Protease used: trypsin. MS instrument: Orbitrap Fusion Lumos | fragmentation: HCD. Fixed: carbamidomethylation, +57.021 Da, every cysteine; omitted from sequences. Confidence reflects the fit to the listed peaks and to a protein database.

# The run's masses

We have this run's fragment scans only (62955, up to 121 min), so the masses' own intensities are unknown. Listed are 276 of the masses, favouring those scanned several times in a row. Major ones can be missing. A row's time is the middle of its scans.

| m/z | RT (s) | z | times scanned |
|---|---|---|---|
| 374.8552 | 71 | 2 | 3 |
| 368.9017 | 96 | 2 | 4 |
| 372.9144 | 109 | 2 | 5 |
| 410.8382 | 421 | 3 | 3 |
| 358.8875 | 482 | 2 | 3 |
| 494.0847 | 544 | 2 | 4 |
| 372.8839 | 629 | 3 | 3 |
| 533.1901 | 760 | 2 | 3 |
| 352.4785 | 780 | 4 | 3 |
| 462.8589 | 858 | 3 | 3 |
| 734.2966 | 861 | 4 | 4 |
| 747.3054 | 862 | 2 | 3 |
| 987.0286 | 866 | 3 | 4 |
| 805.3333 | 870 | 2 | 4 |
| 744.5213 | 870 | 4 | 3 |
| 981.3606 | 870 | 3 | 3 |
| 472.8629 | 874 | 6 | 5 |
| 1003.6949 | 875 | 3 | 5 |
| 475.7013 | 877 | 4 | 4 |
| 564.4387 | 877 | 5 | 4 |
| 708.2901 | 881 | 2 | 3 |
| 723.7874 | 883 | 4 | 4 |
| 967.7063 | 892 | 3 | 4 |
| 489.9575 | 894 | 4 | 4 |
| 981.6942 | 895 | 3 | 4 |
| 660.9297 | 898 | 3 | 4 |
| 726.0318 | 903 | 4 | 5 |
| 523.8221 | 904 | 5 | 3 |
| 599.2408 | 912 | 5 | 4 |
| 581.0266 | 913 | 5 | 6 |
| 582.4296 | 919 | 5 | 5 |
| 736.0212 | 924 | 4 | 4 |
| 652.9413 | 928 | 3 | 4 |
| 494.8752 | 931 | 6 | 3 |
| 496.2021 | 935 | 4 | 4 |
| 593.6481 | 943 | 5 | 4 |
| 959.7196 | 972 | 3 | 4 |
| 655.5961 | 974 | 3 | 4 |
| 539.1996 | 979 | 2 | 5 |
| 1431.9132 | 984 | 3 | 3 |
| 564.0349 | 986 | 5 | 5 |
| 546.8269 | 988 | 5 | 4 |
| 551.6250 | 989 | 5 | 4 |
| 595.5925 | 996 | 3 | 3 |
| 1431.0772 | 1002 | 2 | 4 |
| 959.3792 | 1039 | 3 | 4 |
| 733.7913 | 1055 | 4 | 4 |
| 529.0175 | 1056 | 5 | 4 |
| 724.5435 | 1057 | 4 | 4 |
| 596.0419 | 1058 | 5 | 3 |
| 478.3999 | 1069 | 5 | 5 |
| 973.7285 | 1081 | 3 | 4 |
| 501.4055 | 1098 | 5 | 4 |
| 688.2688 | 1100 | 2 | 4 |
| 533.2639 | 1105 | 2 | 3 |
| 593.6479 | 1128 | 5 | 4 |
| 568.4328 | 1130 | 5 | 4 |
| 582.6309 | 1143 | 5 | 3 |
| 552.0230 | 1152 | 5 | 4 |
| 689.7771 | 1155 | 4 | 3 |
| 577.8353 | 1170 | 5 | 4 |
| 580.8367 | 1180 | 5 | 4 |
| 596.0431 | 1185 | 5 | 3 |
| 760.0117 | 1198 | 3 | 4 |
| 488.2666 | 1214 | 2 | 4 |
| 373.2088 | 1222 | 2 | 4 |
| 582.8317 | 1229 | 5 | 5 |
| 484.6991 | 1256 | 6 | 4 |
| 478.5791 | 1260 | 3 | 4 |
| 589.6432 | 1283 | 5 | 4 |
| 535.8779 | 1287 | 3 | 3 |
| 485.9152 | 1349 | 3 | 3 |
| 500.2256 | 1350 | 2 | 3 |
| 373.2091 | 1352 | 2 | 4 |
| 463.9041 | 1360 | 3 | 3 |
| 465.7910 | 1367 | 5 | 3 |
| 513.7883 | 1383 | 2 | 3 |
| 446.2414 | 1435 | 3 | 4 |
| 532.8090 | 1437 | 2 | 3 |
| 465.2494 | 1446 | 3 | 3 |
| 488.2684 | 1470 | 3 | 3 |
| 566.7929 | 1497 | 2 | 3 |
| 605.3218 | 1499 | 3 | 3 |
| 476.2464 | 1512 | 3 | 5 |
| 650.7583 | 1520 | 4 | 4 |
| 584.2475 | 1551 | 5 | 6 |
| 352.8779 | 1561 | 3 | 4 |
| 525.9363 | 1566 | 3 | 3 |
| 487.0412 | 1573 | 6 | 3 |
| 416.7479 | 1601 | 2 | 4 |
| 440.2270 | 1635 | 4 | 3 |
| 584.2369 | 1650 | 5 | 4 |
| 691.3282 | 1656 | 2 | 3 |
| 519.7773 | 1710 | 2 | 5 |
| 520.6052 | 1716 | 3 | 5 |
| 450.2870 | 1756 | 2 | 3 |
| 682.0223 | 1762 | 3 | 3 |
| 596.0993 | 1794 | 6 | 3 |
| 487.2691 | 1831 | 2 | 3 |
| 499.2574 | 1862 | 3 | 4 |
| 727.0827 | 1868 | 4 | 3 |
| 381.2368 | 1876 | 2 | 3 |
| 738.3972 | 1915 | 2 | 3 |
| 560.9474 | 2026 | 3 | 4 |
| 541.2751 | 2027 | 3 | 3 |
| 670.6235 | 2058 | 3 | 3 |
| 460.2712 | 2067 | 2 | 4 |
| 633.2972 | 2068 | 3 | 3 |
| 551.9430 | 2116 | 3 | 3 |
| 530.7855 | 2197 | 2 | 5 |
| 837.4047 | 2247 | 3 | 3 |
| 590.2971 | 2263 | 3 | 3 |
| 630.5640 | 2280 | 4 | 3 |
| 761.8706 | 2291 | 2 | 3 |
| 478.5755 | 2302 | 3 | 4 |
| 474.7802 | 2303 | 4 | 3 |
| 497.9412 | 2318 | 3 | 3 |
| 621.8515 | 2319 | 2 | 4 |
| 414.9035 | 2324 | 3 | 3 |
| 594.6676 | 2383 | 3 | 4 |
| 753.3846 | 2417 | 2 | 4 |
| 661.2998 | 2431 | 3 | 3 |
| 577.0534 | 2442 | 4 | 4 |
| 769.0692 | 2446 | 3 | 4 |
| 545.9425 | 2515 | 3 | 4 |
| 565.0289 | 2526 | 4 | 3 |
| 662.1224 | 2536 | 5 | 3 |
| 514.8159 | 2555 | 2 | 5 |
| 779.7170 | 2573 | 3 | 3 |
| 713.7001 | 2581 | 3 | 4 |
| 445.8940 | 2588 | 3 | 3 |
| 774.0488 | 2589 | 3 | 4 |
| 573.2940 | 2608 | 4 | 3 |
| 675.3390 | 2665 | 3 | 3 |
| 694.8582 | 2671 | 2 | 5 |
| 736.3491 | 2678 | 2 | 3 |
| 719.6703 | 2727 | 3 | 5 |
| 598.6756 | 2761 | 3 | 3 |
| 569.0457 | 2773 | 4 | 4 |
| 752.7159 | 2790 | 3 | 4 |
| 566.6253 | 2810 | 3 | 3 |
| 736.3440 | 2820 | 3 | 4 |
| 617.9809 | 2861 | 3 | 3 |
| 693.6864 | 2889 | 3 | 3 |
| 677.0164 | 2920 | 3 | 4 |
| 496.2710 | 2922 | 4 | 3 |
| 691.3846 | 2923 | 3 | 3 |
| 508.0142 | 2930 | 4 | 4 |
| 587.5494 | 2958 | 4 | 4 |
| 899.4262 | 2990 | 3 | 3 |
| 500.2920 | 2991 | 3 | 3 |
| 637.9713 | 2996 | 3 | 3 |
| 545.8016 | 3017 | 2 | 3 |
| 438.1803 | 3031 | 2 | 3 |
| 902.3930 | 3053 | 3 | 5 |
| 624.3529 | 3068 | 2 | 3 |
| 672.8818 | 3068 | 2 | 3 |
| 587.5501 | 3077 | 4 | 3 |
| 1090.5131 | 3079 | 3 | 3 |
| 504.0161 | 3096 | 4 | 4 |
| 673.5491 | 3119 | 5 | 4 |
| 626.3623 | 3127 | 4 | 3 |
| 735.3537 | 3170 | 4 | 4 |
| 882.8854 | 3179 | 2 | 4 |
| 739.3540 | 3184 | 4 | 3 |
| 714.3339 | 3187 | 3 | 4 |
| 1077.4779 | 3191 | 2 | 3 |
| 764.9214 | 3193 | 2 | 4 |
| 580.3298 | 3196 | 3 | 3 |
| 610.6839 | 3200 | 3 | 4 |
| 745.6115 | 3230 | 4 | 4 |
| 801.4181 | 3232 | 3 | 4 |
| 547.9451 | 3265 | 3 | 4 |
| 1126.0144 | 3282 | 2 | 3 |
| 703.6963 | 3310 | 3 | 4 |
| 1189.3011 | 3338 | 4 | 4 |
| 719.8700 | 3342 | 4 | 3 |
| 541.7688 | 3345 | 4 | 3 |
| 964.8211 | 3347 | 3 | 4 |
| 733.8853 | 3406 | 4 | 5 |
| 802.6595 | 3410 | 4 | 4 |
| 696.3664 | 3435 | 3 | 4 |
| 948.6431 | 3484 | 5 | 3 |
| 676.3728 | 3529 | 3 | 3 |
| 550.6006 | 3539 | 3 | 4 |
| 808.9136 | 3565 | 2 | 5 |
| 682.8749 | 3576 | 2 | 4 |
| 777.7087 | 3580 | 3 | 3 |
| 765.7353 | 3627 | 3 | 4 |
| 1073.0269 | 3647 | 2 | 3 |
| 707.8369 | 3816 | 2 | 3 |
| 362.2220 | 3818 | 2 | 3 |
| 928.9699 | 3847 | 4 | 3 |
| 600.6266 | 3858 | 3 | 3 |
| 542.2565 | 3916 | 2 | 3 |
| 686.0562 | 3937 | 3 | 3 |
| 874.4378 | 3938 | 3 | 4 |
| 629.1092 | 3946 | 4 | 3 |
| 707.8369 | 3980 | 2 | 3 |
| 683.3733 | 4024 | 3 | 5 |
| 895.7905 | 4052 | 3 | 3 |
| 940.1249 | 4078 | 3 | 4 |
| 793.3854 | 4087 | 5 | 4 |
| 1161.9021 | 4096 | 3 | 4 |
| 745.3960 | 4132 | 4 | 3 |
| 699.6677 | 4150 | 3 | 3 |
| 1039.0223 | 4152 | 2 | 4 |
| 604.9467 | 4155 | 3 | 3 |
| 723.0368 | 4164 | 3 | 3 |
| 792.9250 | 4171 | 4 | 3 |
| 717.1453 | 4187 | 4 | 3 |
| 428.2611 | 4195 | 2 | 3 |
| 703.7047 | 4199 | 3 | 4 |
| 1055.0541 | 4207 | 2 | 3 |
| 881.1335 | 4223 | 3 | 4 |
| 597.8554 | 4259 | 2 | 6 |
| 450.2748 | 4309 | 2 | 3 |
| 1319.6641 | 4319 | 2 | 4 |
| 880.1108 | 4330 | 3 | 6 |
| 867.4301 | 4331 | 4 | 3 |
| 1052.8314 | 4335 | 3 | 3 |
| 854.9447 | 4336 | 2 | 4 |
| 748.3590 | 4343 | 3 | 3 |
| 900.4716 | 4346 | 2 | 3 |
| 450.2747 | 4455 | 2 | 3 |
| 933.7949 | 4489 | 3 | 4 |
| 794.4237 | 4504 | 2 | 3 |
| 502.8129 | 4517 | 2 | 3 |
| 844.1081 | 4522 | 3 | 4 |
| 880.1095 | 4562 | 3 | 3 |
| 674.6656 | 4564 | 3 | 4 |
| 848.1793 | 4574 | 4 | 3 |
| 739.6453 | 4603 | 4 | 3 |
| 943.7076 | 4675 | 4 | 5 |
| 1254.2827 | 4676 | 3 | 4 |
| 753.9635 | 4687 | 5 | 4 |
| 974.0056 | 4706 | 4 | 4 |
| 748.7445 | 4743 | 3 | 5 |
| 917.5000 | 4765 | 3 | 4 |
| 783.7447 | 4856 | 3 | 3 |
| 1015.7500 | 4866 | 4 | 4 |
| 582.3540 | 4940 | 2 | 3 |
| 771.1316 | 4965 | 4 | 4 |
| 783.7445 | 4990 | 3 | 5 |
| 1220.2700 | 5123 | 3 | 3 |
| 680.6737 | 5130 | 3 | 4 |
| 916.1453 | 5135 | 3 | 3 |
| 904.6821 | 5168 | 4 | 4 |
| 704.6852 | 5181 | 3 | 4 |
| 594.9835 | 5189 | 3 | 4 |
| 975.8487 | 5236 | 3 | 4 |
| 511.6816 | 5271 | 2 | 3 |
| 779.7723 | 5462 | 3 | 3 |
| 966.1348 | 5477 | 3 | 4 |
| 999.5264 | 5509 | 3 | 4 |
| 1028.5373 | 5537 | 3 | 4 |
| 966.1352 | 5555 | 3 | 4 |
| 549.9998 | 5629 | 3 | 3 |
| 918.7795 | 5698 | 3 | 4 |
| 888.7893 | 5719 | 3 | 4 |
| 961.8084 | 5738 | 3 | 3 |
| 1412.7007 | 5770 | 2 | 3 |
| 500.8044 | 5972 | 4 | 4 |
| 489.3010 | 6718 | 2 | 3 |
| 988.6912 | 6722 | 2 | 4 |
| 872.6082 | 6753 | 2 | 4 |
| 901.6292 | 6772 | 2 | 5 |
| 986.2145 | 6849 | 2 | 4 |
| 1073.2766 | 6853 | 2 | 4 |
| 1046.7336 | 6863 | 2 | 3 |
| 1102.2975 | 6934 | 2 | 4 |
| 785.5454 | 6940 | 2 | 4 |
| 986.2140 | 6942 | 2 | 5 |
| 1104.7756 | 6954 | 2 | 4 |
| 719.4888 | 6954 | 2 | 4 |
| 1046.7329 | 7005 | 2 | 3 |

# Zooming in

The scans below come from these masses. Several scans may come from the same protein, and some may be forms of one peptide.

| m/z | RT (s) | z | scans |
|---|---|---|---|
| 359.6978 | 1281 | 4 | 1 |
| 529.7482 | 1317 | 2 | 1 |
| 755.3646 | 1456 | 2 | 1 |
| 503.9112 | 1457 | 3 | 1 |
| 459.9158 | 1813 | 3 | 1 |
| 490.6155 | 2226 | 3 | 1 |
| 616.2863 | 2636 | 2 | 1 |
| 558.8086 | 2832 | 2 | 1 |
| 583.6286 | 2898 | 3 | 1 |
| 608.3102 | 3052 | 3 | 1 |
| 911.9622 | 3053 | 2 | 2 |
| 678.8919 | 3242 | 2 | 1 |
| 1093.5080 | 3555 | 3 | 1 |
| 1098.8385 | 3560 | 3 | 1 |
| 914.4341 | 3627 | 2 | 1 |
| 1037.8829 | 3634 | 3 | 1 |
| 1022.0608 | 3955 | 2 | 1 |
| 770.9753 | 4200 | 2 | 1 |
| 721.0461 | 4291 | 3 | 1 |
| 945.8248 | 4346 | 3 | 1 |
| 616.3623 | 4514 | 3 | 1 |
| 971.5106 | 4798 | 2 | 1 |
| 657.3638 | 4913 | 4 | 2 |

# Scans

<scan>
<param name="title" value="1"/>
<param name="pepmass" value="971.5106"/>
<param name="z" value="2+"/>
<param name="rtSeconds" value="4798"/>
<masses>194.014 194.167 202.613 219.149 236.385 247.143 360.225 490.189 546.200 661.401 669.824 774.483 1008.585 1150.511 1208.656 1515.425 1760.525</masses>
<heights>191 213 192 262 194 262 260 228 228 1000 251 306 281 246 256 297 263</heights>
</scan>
Best hit: VFIMDQAESFLPLYLR, highly likely
Annotation:
  219.15 a2
  247.14 b2
  360.23 b3
  661.40 y5
  774.48 y6
  1008.59 y8
  1150.51 b10-18
  1208.66 y10

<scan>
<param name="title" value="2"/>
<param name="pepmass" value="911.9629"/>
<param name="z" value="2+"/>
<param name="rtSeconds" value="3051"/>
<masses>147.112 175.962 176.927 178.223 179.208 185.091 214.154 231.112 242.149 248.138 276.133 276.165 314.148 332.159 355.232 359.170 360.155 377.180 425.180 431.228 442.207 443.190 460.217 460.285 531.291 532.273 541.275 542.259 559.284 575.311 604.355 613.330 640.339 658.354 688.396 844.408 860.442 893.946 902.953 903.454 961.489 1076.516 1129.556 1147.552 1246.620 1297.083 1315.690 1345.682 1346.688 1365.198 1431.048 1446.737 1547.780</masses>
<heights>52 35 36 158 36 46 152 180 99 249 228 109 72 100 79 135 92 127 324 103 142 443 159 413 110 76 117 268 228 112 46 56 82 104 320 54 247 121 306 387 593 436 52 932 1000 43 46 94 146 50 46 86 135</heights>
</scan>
Best hit: QFTTVVADTGDLDAITR, almost certain
Annotation:
  248.14 a2
  276.13 b2
  276.17 y2
  359.17 b3-18
  360.16 b3-17
  377.18 b3
  460.22 b4-18
  460.29 y4
  559.28 b5-18
  575.31 y5
  658.35 b6-18
  688.40 y6
  844.41 b8-18
  860.44 y8
  902.95 precursor-18(2+)
  903.45 precursor-18(2+)+i
  961.49 y9
  1076.52 y10
  1147.55 y11
  1246.62 y12
  1345.68 y13
  1346.69 y13+i
  1446.74 y14

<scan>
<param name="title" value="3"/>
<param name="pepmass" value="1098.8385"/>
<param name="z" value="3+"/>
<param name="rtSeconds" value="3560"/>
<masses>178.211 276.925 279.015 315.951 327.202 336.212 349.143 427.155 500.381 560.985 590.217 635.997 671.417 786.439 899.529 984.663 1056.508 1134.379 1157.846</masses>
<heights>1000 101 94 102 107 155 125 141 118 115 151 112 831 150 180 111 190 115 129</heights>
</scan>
Best hit: QGSGNFGYNAATGEYGDM[+15.9949]IEM[+15.9949]GILDPAKVTR, about even
Annotation:
  327.20 y6-18(2+)
  336.21 y6(2+)
  427.16 b5-17
  671.42 y6
  786.44 y7
  899.53 y8

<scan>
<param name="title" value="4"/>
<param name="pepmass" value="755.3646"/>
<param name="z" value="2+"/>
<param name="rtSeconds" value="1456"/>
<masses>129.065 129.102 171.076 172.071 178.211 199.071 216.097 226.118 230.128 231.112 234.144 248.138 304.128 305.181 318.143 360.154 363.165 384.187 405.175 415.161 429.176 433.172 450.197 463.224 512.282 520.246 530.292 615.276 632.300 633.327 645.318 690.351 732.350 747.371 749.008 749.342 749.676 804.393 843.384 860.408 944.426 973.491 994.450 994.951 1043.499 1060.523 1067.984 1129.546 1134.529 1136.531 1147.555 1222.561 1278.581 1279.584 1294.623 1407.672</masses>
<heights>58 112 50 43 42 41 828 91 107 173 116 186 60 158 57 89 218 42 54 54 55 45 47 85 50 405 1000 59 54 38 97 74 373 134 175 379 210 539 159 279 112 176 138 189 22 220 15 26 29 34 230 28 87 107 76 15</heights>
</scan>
Best hit: TNFSSLQSDPQASK, almost certain
Annotation:
  129.10 y1-18
  199.07 b2-17
  216.10 b2
  226.12 int. PQ
  234.14 y2
  305.18 y3
  363.17 b3
  384.19 int. PQAS
  433.17 b4-17
  450.20 b4
  512.28 y5-18
  530.29 y5
  632.30 b6-18
  645.32 y6
  732.35 y7
  843.38 y8-17
  860.41 y8
  973.49 y9
  1043.50 y10-17
  1060.52 y10
  1129.55 y11-18
  1147.56 y11
  1294.62 y12
Probably mixed in: QFTSSSSMKGSCGIGGGIGGGSSR, 3+, precursor 754.68. Ions: y5 463.22, y6 520.25, y7 633.33, y8 690.35, y9 747.37, y10 804.39, y13 1134.53, y15 1278.58

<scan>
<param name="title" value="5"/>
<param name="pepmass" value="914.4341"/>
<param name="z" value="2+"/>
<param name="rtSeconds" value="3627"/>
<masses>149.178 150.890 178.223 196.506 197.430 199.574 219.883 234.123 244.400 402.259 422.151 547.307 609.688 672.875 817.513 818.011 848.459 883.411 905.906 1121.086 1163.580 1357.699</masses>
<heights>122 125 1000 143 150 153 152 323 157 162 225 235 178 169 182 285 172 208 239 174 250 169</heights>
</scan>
Best hit: NFCAATWETTIDALSK, about even
Annotation:
  234.12 a2
  422.15 b3
  848.46 y8
  905.91 precursor-17(2+)
  1163.58 y10

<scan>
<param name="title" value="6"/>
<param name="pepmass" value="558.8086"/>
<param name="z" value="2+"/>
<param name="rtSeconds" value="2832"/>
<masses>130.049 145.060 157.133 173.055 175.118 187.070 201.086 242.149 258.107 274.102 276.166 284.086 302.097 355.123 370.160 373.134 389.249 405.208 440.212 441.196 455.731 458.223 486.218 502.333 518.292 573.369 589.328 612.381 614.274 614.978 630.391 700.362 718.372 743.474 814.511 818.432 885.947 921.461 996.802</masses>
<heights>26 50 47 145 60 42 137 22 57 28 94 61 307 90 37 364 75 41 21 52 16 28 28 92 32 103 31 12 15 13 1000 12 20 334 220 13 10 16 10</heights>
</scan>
Best hit: DGEAIGALLTR selected as M+1, highly likely
Annotation:
  145.06 a2
  173.06 b2
  175.12 y1
  187.07 int. GE
  201.09 int. EA
  242.15 int. AIG
  258.11 int. GEA
  274.10 a3
  276.17 y2
  284.09 b3-18
  302.10 b3
  355.12 b4-18
  373.13 b4
  389.25 y3
  458.22 a5
  486.22 b5
  502.33 y4
  573.37 y5
  612.38 y6-18
  614.27 b7
  630.39 y6
  743.47 y7
  814.51 y8
Probably mixed in: M[+15.9949]IFKVGDTVVYPHHGAALIEAIETR, 5+, precursor 557.50. Ions: y3 405.21, y4 518.29, y5 589.33, y6 718.37

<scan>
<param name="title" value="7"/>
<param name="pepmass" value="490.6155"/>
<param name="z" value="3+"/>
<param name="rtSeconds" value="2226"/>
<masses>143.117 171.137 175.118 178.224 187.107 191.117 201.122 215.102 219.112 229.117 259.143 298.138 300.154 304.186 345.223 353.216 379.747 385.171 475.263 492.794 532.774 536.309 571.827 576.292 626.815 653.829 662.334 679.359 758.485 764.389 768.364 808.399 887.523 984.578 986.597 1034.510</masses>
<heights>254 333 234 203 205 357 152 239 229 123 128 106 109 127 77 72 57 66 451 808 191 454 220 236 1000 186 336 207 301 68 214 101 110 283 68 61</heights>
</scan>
Best hit: VDLASPEAASILKR, almost certain
Annotation:
  175.12 y1
  187.11 a2
  215.10 b2
  298.14 int. PEA
  300.15 int. DLA
  379.75 y7(2+)
  385.17 int. ASPE
  492.79 y9(2+)
  536.31 y10(2+)
  571.83 y11(2+)
  758.49 y7
  887.52 y8
  984.58 y9

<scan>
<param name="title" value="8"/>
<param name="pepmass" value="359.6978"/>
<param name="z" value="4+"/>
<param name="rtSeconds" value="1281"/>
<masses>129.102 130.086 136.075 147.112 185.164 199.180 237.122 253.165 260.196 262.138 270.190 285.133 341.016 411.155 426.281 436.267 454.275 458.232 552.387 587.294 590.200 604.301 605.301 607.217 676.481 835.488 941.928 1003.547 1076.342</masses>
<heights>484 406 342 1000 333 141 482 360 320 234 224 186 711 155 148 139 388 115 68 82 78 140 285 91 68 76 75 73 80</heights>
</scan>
Best hit: IRPSITYFHSSK, highly likely
Annotation:
  129.10 y1-18
  130.09 y1-17
  136.08 immonium Y
  147.11 y1
  253.17 b2-17
  270.19 b2
  285.13 int. FH
  426.28 a4
  436.27 b4-18
  454.28 b4
  458.23 y4
  587.29 y5-18
  605.30 y5

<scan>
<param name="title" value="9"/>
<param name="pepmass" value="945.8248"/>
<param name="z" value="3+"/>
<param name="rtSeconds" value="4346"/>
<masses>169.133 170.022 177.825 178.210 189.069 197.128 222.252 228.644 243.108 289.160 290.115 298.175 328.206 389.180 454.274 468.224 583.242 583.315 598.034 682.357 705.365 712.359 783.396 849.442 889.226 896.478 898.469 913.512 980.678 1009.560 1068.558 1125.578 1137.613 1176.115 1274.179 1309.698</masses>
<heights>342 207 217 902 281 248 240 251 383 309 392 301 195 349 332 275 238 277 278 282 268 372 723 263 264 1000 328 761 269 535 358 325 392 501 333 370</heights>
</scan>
Best hit: MGTPVTINQVLDQETAQLIAEELGHK, highly likely
Annotation:
  169.13 int. PV-28
  189.07 b2
  197.13 int. PV
  243.11 int. NQ
  290.12 b3
  298.18 int. TPV
  454.27 y4
  468.22 b5-18
  583.32 y5
  682.36 b7-18
  712.36 y6
  783.40 y7
  896.48 y8
  1009.56 y9
  1137.61 y10
  1309.70 y12

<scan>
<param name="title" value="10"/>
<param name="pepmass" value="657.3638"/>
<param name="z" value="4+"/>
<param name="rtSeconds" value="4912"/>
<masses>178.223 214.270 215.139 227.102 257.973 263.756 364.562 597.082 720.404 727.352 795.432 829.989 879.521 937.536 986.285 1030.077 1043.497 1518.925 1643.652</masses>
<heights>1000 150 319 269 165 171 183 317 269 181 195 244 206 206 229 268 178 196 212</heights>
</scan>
Best hit: ELPEVWDVLAEVIREHPVLLNR, about even
Annotation:
  215.14 a2
  795.43 y20(3+)
  829.99 y14(2+)
  879.52 y15(2+)
  1030.08 y17(2+)

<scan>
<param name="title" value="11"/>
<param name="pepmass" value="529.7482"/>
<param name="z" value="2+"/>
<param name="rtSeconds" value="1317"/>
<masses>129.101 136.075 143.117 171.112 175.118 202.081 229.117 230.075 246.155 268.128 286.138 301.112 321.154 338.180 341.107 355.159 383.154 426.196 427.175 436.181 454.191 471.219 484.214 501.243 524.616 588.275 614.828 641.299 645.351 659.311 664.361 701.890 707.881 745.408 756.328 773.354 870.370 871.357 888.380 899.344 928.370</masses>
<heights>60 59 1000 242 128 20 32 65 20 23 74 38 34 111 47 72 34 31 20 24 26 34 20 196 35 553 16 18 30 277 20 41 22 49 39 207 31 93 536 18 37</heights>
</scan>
Best hit: GIDNASYYR, almost certain
Annotation:
  136.08 immonium Y
  143.12 a2
  171.11 b2
  175.12 y1
  202.08 int. DN-28
  229.12 int. ID
  230.08 int. DN
  268.13 b3-18
  286.14 b3
  301.11 int. DNA
  321.15 y2-17
  338.18 y2
  383.15 b4-17
  436.18 y7-17(2+)
  454.19 b5-17
  471.22 b5
  484.21 y3-17
  501.24 y3
  588.28 y4
  641.30 y5-18
  659.31 y5
  756.33 y6-17
  773.35 y6
  870.37 y7-18
  871.36 y7-17
  888.38 y7

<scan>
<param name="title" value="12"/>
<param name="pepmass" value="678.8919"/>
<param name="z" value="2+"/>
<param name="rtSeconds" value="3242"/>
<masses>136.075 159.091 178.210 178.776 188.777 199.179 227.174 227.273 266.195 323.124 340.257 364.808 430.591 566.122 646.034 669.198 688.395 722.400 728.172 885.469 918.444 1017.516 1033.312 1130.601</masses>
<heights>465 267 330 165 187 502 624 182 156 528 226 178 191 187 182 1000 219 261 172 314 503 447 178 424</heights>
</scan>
Best hit: ILLVDDESAILR, highly likely
Annotation:
  199.18 a2
  227.17 b2
  340.26 b3
  688.40 y6
  918.44 y8
  1017.52 y9
  1130.60 y10

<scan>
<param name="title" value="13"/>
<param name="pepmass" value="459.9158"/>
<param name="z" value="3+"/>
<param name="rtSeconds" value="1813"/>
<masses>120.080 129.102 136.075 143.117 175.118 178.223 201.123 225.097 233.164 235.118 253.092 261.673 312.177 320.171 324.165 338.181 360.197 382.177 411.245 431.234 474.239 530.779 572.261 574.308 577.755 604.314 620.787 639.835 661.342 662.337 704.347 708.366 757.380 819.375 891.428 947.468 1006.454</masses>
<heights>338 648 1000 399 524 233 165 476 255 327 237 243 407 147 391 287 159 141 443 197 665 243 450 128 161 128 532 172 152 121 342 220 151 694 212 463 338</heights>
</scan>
Best hit: VAFIKDCLANAR, almost certain
Annotation:
  120.08 immonium F
  143.12 a2
  175.12 y1
  360.20 y3
  431.23 y4
  474.24 y8(2+)
  530.78 y9(2+)
  604.31 y10(2+)
  639.84 y11(2+)
  704.35 y6
  819.38 y7
  947.47 y8
Probably mixed in: ISHVINYDIPHDTESYVHR, 5+, precursor 459.83. Ions: b2 201.12, y2 312.18, b3 338.18, y3 411.25, y4 574.31, y5 661.34, y7 891.43, y8 1006.45

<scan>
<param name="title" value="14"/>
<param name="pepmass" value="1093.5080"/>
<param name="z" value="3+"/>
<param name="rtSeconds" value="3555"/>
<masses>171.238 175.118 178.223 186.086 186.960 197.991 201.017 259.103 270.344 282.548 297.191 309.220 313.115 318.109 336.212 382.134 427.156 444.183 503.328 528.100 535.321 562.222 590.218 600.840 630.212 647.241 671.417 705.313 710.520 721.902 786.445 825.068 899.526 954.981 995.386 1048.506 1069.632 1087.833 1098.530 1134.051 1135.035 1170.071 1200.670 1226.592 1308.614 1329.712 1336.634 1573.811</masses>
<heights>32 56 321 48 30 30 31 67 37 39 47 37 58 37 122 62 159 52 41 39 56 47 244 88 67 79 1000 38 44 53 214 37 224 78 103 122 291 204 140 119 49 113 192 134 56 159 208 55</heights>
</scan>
Best hit: QGSGNFGYNAATGEYGDM[+15.9949]IEMGILDPAKVTR, highly likely
Annotation:
  175.12 y1
  186.09 b2
  259.10 int. SGN
  297.19 int. PAK
  313.12 b4-17
  318.11 int. EMG
  336.21 y6(2+)
  427.16 b5-17
  444.18 b5
  503.33 y4
  535.32 y10(2+)
  600.84 y11(2+)
  671.42 y6
  721.90 y13(2+)
  786.45 y7
  899.53 y8
  1069.63 y10
  1087.83 precursor-17(3+)
  1200.67 y11
  1329.71 y12

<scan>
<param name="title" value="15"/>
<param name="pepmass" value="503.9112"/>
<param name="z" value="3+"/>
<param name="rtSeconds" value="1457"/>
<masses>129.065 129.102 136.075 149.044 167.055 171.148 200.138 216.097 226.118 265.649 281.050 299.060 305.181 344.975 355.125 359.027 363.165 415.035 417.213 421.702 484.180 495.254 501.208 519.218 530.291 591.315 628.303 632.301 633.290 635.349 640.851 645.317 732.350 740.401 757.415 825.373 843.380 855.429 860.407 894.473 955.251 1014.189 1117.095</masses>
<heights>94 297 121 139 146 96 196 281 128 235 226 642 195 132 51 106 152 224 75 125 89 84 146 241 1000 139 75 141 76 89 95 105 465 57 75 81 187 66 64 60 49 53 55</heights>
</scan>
Same neutral mass as scan 4, at another charge and at about the same time. The peaks in common include scan 4's b2, b3, y3, y5, y6, y7 and y8.
Best hit: TNFSSLQSDPQASK, almost certain
Annotation:
  129.10 y1-18
  216.10 b2
  226.12 int. PQ
  265.65 y5(2+)
  305.18 y3
  363.17 b3
  421.70 y8-18(2+)
  519.22 b5-18
  530.29 y5
  632.30 b6-18
  633.29 b6-17
  645.32 y6
  732.35 y7
  843.38 y8-17
  860.41 y8

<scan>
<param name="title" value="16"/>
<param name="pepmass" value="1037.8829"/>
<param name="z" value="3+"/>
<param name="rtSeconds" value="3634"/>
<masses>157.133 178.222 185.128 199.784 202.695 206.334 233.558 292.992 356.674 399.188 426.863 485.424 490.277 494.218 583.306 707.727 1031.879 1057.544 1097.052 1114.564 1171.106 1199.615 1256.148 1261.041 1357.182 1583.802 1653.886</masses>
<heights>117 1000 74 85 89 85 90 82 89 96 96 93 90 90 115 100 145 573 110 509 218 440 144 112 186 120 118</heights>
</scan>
Best hit: AILTSDLGLNPSSAGTTIRVPMPALTEETR, about even
Annotation:
  157.13 a2
  185.13 b2
  583.31 b6-18
  1031.88 precursor-18(3+)
  1057.54 y20(2+)
  1114.56 y21(2+)
  1171.11 y22(2+)
  1199.62 y23(2+)
  1256.15 y24(2+)
  1357.18 y26(2+)

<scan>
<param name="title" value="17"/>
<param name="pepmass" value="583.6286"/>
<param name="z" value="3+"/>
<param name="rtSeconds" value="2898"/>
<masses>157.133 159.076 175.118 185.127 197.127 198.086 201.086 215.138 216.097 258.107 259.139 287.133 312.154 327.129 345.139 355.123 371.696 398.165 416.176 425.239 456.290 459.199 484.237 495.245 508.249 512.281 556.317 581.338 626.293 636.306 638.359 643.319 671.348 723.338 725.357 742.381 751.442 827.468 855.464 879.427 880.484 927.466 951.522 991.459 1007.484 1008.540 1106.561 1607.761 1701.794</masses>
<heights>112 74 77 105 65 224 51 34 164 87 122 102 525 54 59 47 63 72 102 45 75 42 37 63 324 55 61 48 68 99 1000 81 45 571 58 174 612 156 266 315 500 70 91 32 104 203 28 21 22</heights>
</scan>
Best hit: ALVNNMVQGVSQGFER, almost certain
Annotation:
  157.13 a2
  175.12 y1
  185.13 b2
  287.13 y2-17
  459.20 int. VNNM
  495.25 y9-18(2+)
  508.25 y4
  512.28 b5
  626.29 b6-17
  636.31 y5
  643.32 b6
  723.34 y6
  725.36 b7-17
  742.38 b7
  879.43 y8
  927.47 b9
  1007.48 y9
  1106.56 y10

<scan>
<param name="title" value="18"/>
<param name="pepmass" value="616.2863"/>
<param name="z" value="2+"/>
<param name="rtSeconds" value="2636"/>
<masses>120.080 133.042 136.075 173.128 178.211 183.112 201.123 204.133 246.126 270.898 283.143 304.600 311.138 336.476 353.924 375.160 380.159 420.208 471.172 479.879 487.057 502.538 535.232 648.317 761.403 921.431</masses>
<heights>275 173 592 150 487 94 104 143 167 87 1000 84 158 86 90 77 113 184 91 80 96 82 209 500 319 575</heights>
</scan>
Best hit: YFCLLDSEGK, almost certain
Annotation:
  120.08 immonium F
  133.04 immonium C(cam)
  136.08 immonium Y
  204.13 y2
  283.14 a2
  311.14 b2
  420.21 y4
  471.17 b3
  535.23 y5
  648.32 y6
  761.40 y7
  921.43 y8

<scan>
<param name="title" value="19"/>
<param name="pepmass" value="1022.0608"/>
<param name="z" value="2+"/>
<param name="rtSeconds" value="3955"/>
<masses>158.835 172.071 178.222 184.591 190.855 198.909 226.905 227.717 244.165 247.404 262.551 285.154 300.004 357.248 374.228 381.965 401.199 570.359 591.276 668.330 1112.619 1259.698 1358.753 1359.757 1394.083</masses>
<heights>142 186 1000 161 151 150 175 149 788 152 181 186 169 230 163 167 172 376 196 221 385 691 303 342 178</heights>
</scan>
Best hit: GNITEGLVFSNE[+14.0157]VVGGVIPK, less likely
Annotation:
  172.07 b2
  244.17 y2
  285.15 b3
  357.25 y3
  401.20 int. ITEG
  570.36 y6
  668.33 b7-17
  1112.62 y11
  1259.70 y12
  1358.75 y13
  1359.76 y13+i

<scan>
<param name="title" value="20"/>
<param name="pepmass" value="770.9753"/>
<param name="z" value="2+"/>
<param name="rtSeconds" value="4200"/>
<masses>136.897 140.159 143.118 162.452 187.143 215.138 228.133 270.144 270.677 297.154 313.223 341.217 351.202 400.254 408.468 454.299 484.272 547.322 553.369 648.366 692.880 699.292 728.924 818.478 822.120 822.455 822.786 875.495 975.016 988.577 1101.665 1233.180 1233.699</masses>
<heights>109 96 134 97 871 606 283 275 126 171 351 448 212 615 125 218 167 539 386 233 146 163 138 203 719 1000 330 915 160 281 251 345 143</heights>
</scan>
Best hit: VAGLVLLGAVTPVFGK, almost certain
Annotation:
  143.12 a2
  228.13 b3
  313.22 a4
  341.22 b4
  351.20 y3
  547.32 y5
  553.37 b6
  648.37 y6
  818.48 y8
  875.50 y9
  988.58 y10
  1101.67 y11

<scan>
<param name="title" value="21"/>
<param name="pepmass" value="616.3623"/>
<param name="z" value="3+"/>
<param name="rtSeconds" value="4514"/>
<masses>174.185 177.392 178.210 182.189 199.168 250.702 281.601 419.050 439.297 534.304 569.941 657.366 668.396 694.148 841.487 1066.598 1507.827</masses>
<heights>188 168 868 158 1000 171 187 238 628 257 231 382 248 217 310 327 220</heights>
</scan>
Best hit: LLDALAAIPQALGISPQR, about even
Annotation:
  657.37 y6
  668.40 b7
  841.49 y8
  1066.60 y10

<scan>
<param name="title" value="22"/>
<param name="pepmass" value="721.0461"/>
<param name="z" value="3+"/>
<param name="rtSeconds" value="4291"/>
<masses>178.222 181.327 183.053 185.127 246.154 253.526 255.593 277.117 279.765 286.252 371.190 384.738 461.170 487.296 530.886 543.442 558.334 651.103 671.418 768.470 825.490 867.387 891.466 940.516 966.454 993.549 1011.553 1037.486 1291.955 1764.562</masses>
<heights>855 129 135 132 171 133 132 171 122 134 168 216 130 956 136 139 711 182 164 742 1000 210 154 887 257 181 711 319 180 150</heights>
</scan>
Best hit: EFLE[+14.0157]NYGVAIADGPLAGLAAR, more likely than not / E[+14.0157]FLENYGVAIADGPLAGLAAR, less likely
Annotation for the leading candidate:
  185.13 int. AI
  246.15 y2
  277.12 b2
  371.19 int. LE[+14.0157]N
  384.74 y8(2+)
  487.30 y5
  558.33 y6
  671.42 y7
  768.47 y8
  825.49 y9
  867.39 b7
  940.52 y10
  966.45 b8
  993.55 y11-18
  1011.55 y11
  1037.49 b9

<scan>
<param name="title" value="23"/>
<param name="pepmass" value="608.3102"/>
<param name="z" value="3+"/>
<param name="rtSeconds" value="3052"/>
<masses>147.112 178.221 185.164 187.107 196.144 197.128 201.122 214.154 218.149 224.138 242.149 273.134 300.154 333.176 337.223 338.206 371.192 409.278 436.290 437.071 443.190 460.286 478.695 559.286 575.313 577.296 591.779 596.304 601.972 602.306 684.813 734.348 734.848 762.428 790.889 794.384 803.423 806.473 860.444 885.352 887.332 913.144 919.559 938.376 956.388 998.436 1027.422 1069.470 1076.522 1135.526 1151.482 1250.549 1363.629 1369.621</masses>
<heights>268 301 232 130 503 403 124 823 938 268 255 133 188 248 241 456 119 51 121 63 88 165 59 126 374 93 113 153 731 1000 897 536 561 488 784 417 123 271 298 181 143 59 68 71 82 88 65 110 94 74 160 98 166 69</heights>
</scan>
Same neutral mass as scan 2, at another charge and at about the same time. Shared peaks include scan 2's y4, y5, y8 and y10.
Best hit: QFTTVVADTGDLDAITR, highly likely
Annotation:
  460.29 y4
  559.29 b5-18
  575.31 y5
  577.30 b5
  602.31 precursor-18(3+)
  803.42 y7
  860.44 y8
  1076.52 y10
  1135.53 b11
  1363.63 b13

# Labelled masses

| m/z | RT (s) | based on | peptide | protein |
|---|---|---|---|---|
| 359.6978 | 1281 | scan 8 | IRPSITYFHSSK | - |
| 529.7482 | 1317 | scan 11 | GIDNASYYR | - |
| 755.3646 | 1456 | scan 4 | TNFSSLQSDPQASK | - |
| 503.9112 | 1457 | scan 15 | TNFSSLQSDPQASK | - |
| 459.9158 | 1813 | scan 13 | VAFIKDCLANAR | - |
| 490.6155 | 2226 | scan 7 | VDLASPEAASILKR | - |
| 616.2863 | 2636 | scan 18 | YFCLLDSEGK | - |
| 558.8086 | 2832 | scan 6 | DGEAIGALLTR selected as M+1 | whiA |
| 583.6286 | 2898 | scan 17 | ALVNNMVQGVSQGFER | - |
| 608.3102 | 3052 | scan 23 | QFTTVVADTGDLDAITR | - |
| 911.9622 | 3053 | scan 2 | QFTTVVADTGDLDAITR | - |
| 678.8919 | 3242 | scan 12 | ILLVDDESAILR | - |
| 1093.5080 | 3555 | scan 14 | QGSGNFGYNAATGEYGDM[+15.9949]IEMGILDPAKVTR | - |
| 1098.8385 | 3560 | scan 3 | QGSGNFGYNAATGEYGDM[+15.9949]IEM[+15.9949]GILDPAKVTR (uncertain) | - |
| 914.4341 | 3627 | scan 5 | NFCAATWETTIDALSK (uncertain) | - |
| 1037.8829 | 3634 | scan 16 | AILTSDLGLNPSSAGTTIRVPMPALTEETR (uncertain) | - |
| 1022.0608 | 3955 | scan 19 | GNITEGLVFSNE[+14.0157]VVGGVIPK (only a guess) | - |
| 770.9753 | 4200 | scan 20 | VAGLVLLGAVTPVFGK | - |
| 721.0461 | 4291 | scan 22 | EFLE[+14.0157]NYGVAIADGPLAGLAAR (site uncertain) | - |
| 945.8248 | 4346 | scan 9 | MGTPVTINQVLDQETAQLIAEELGHK | - |
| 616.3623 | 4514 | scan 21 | LLDALAAIPQALGISPQR (uncertain) | - |
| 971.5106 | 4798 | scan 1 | VFIMDQAESFLPLYLR | - |
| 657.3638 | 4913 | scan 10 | ELPEVWDVLAEVIREHPVLLNR (uncertain) | - |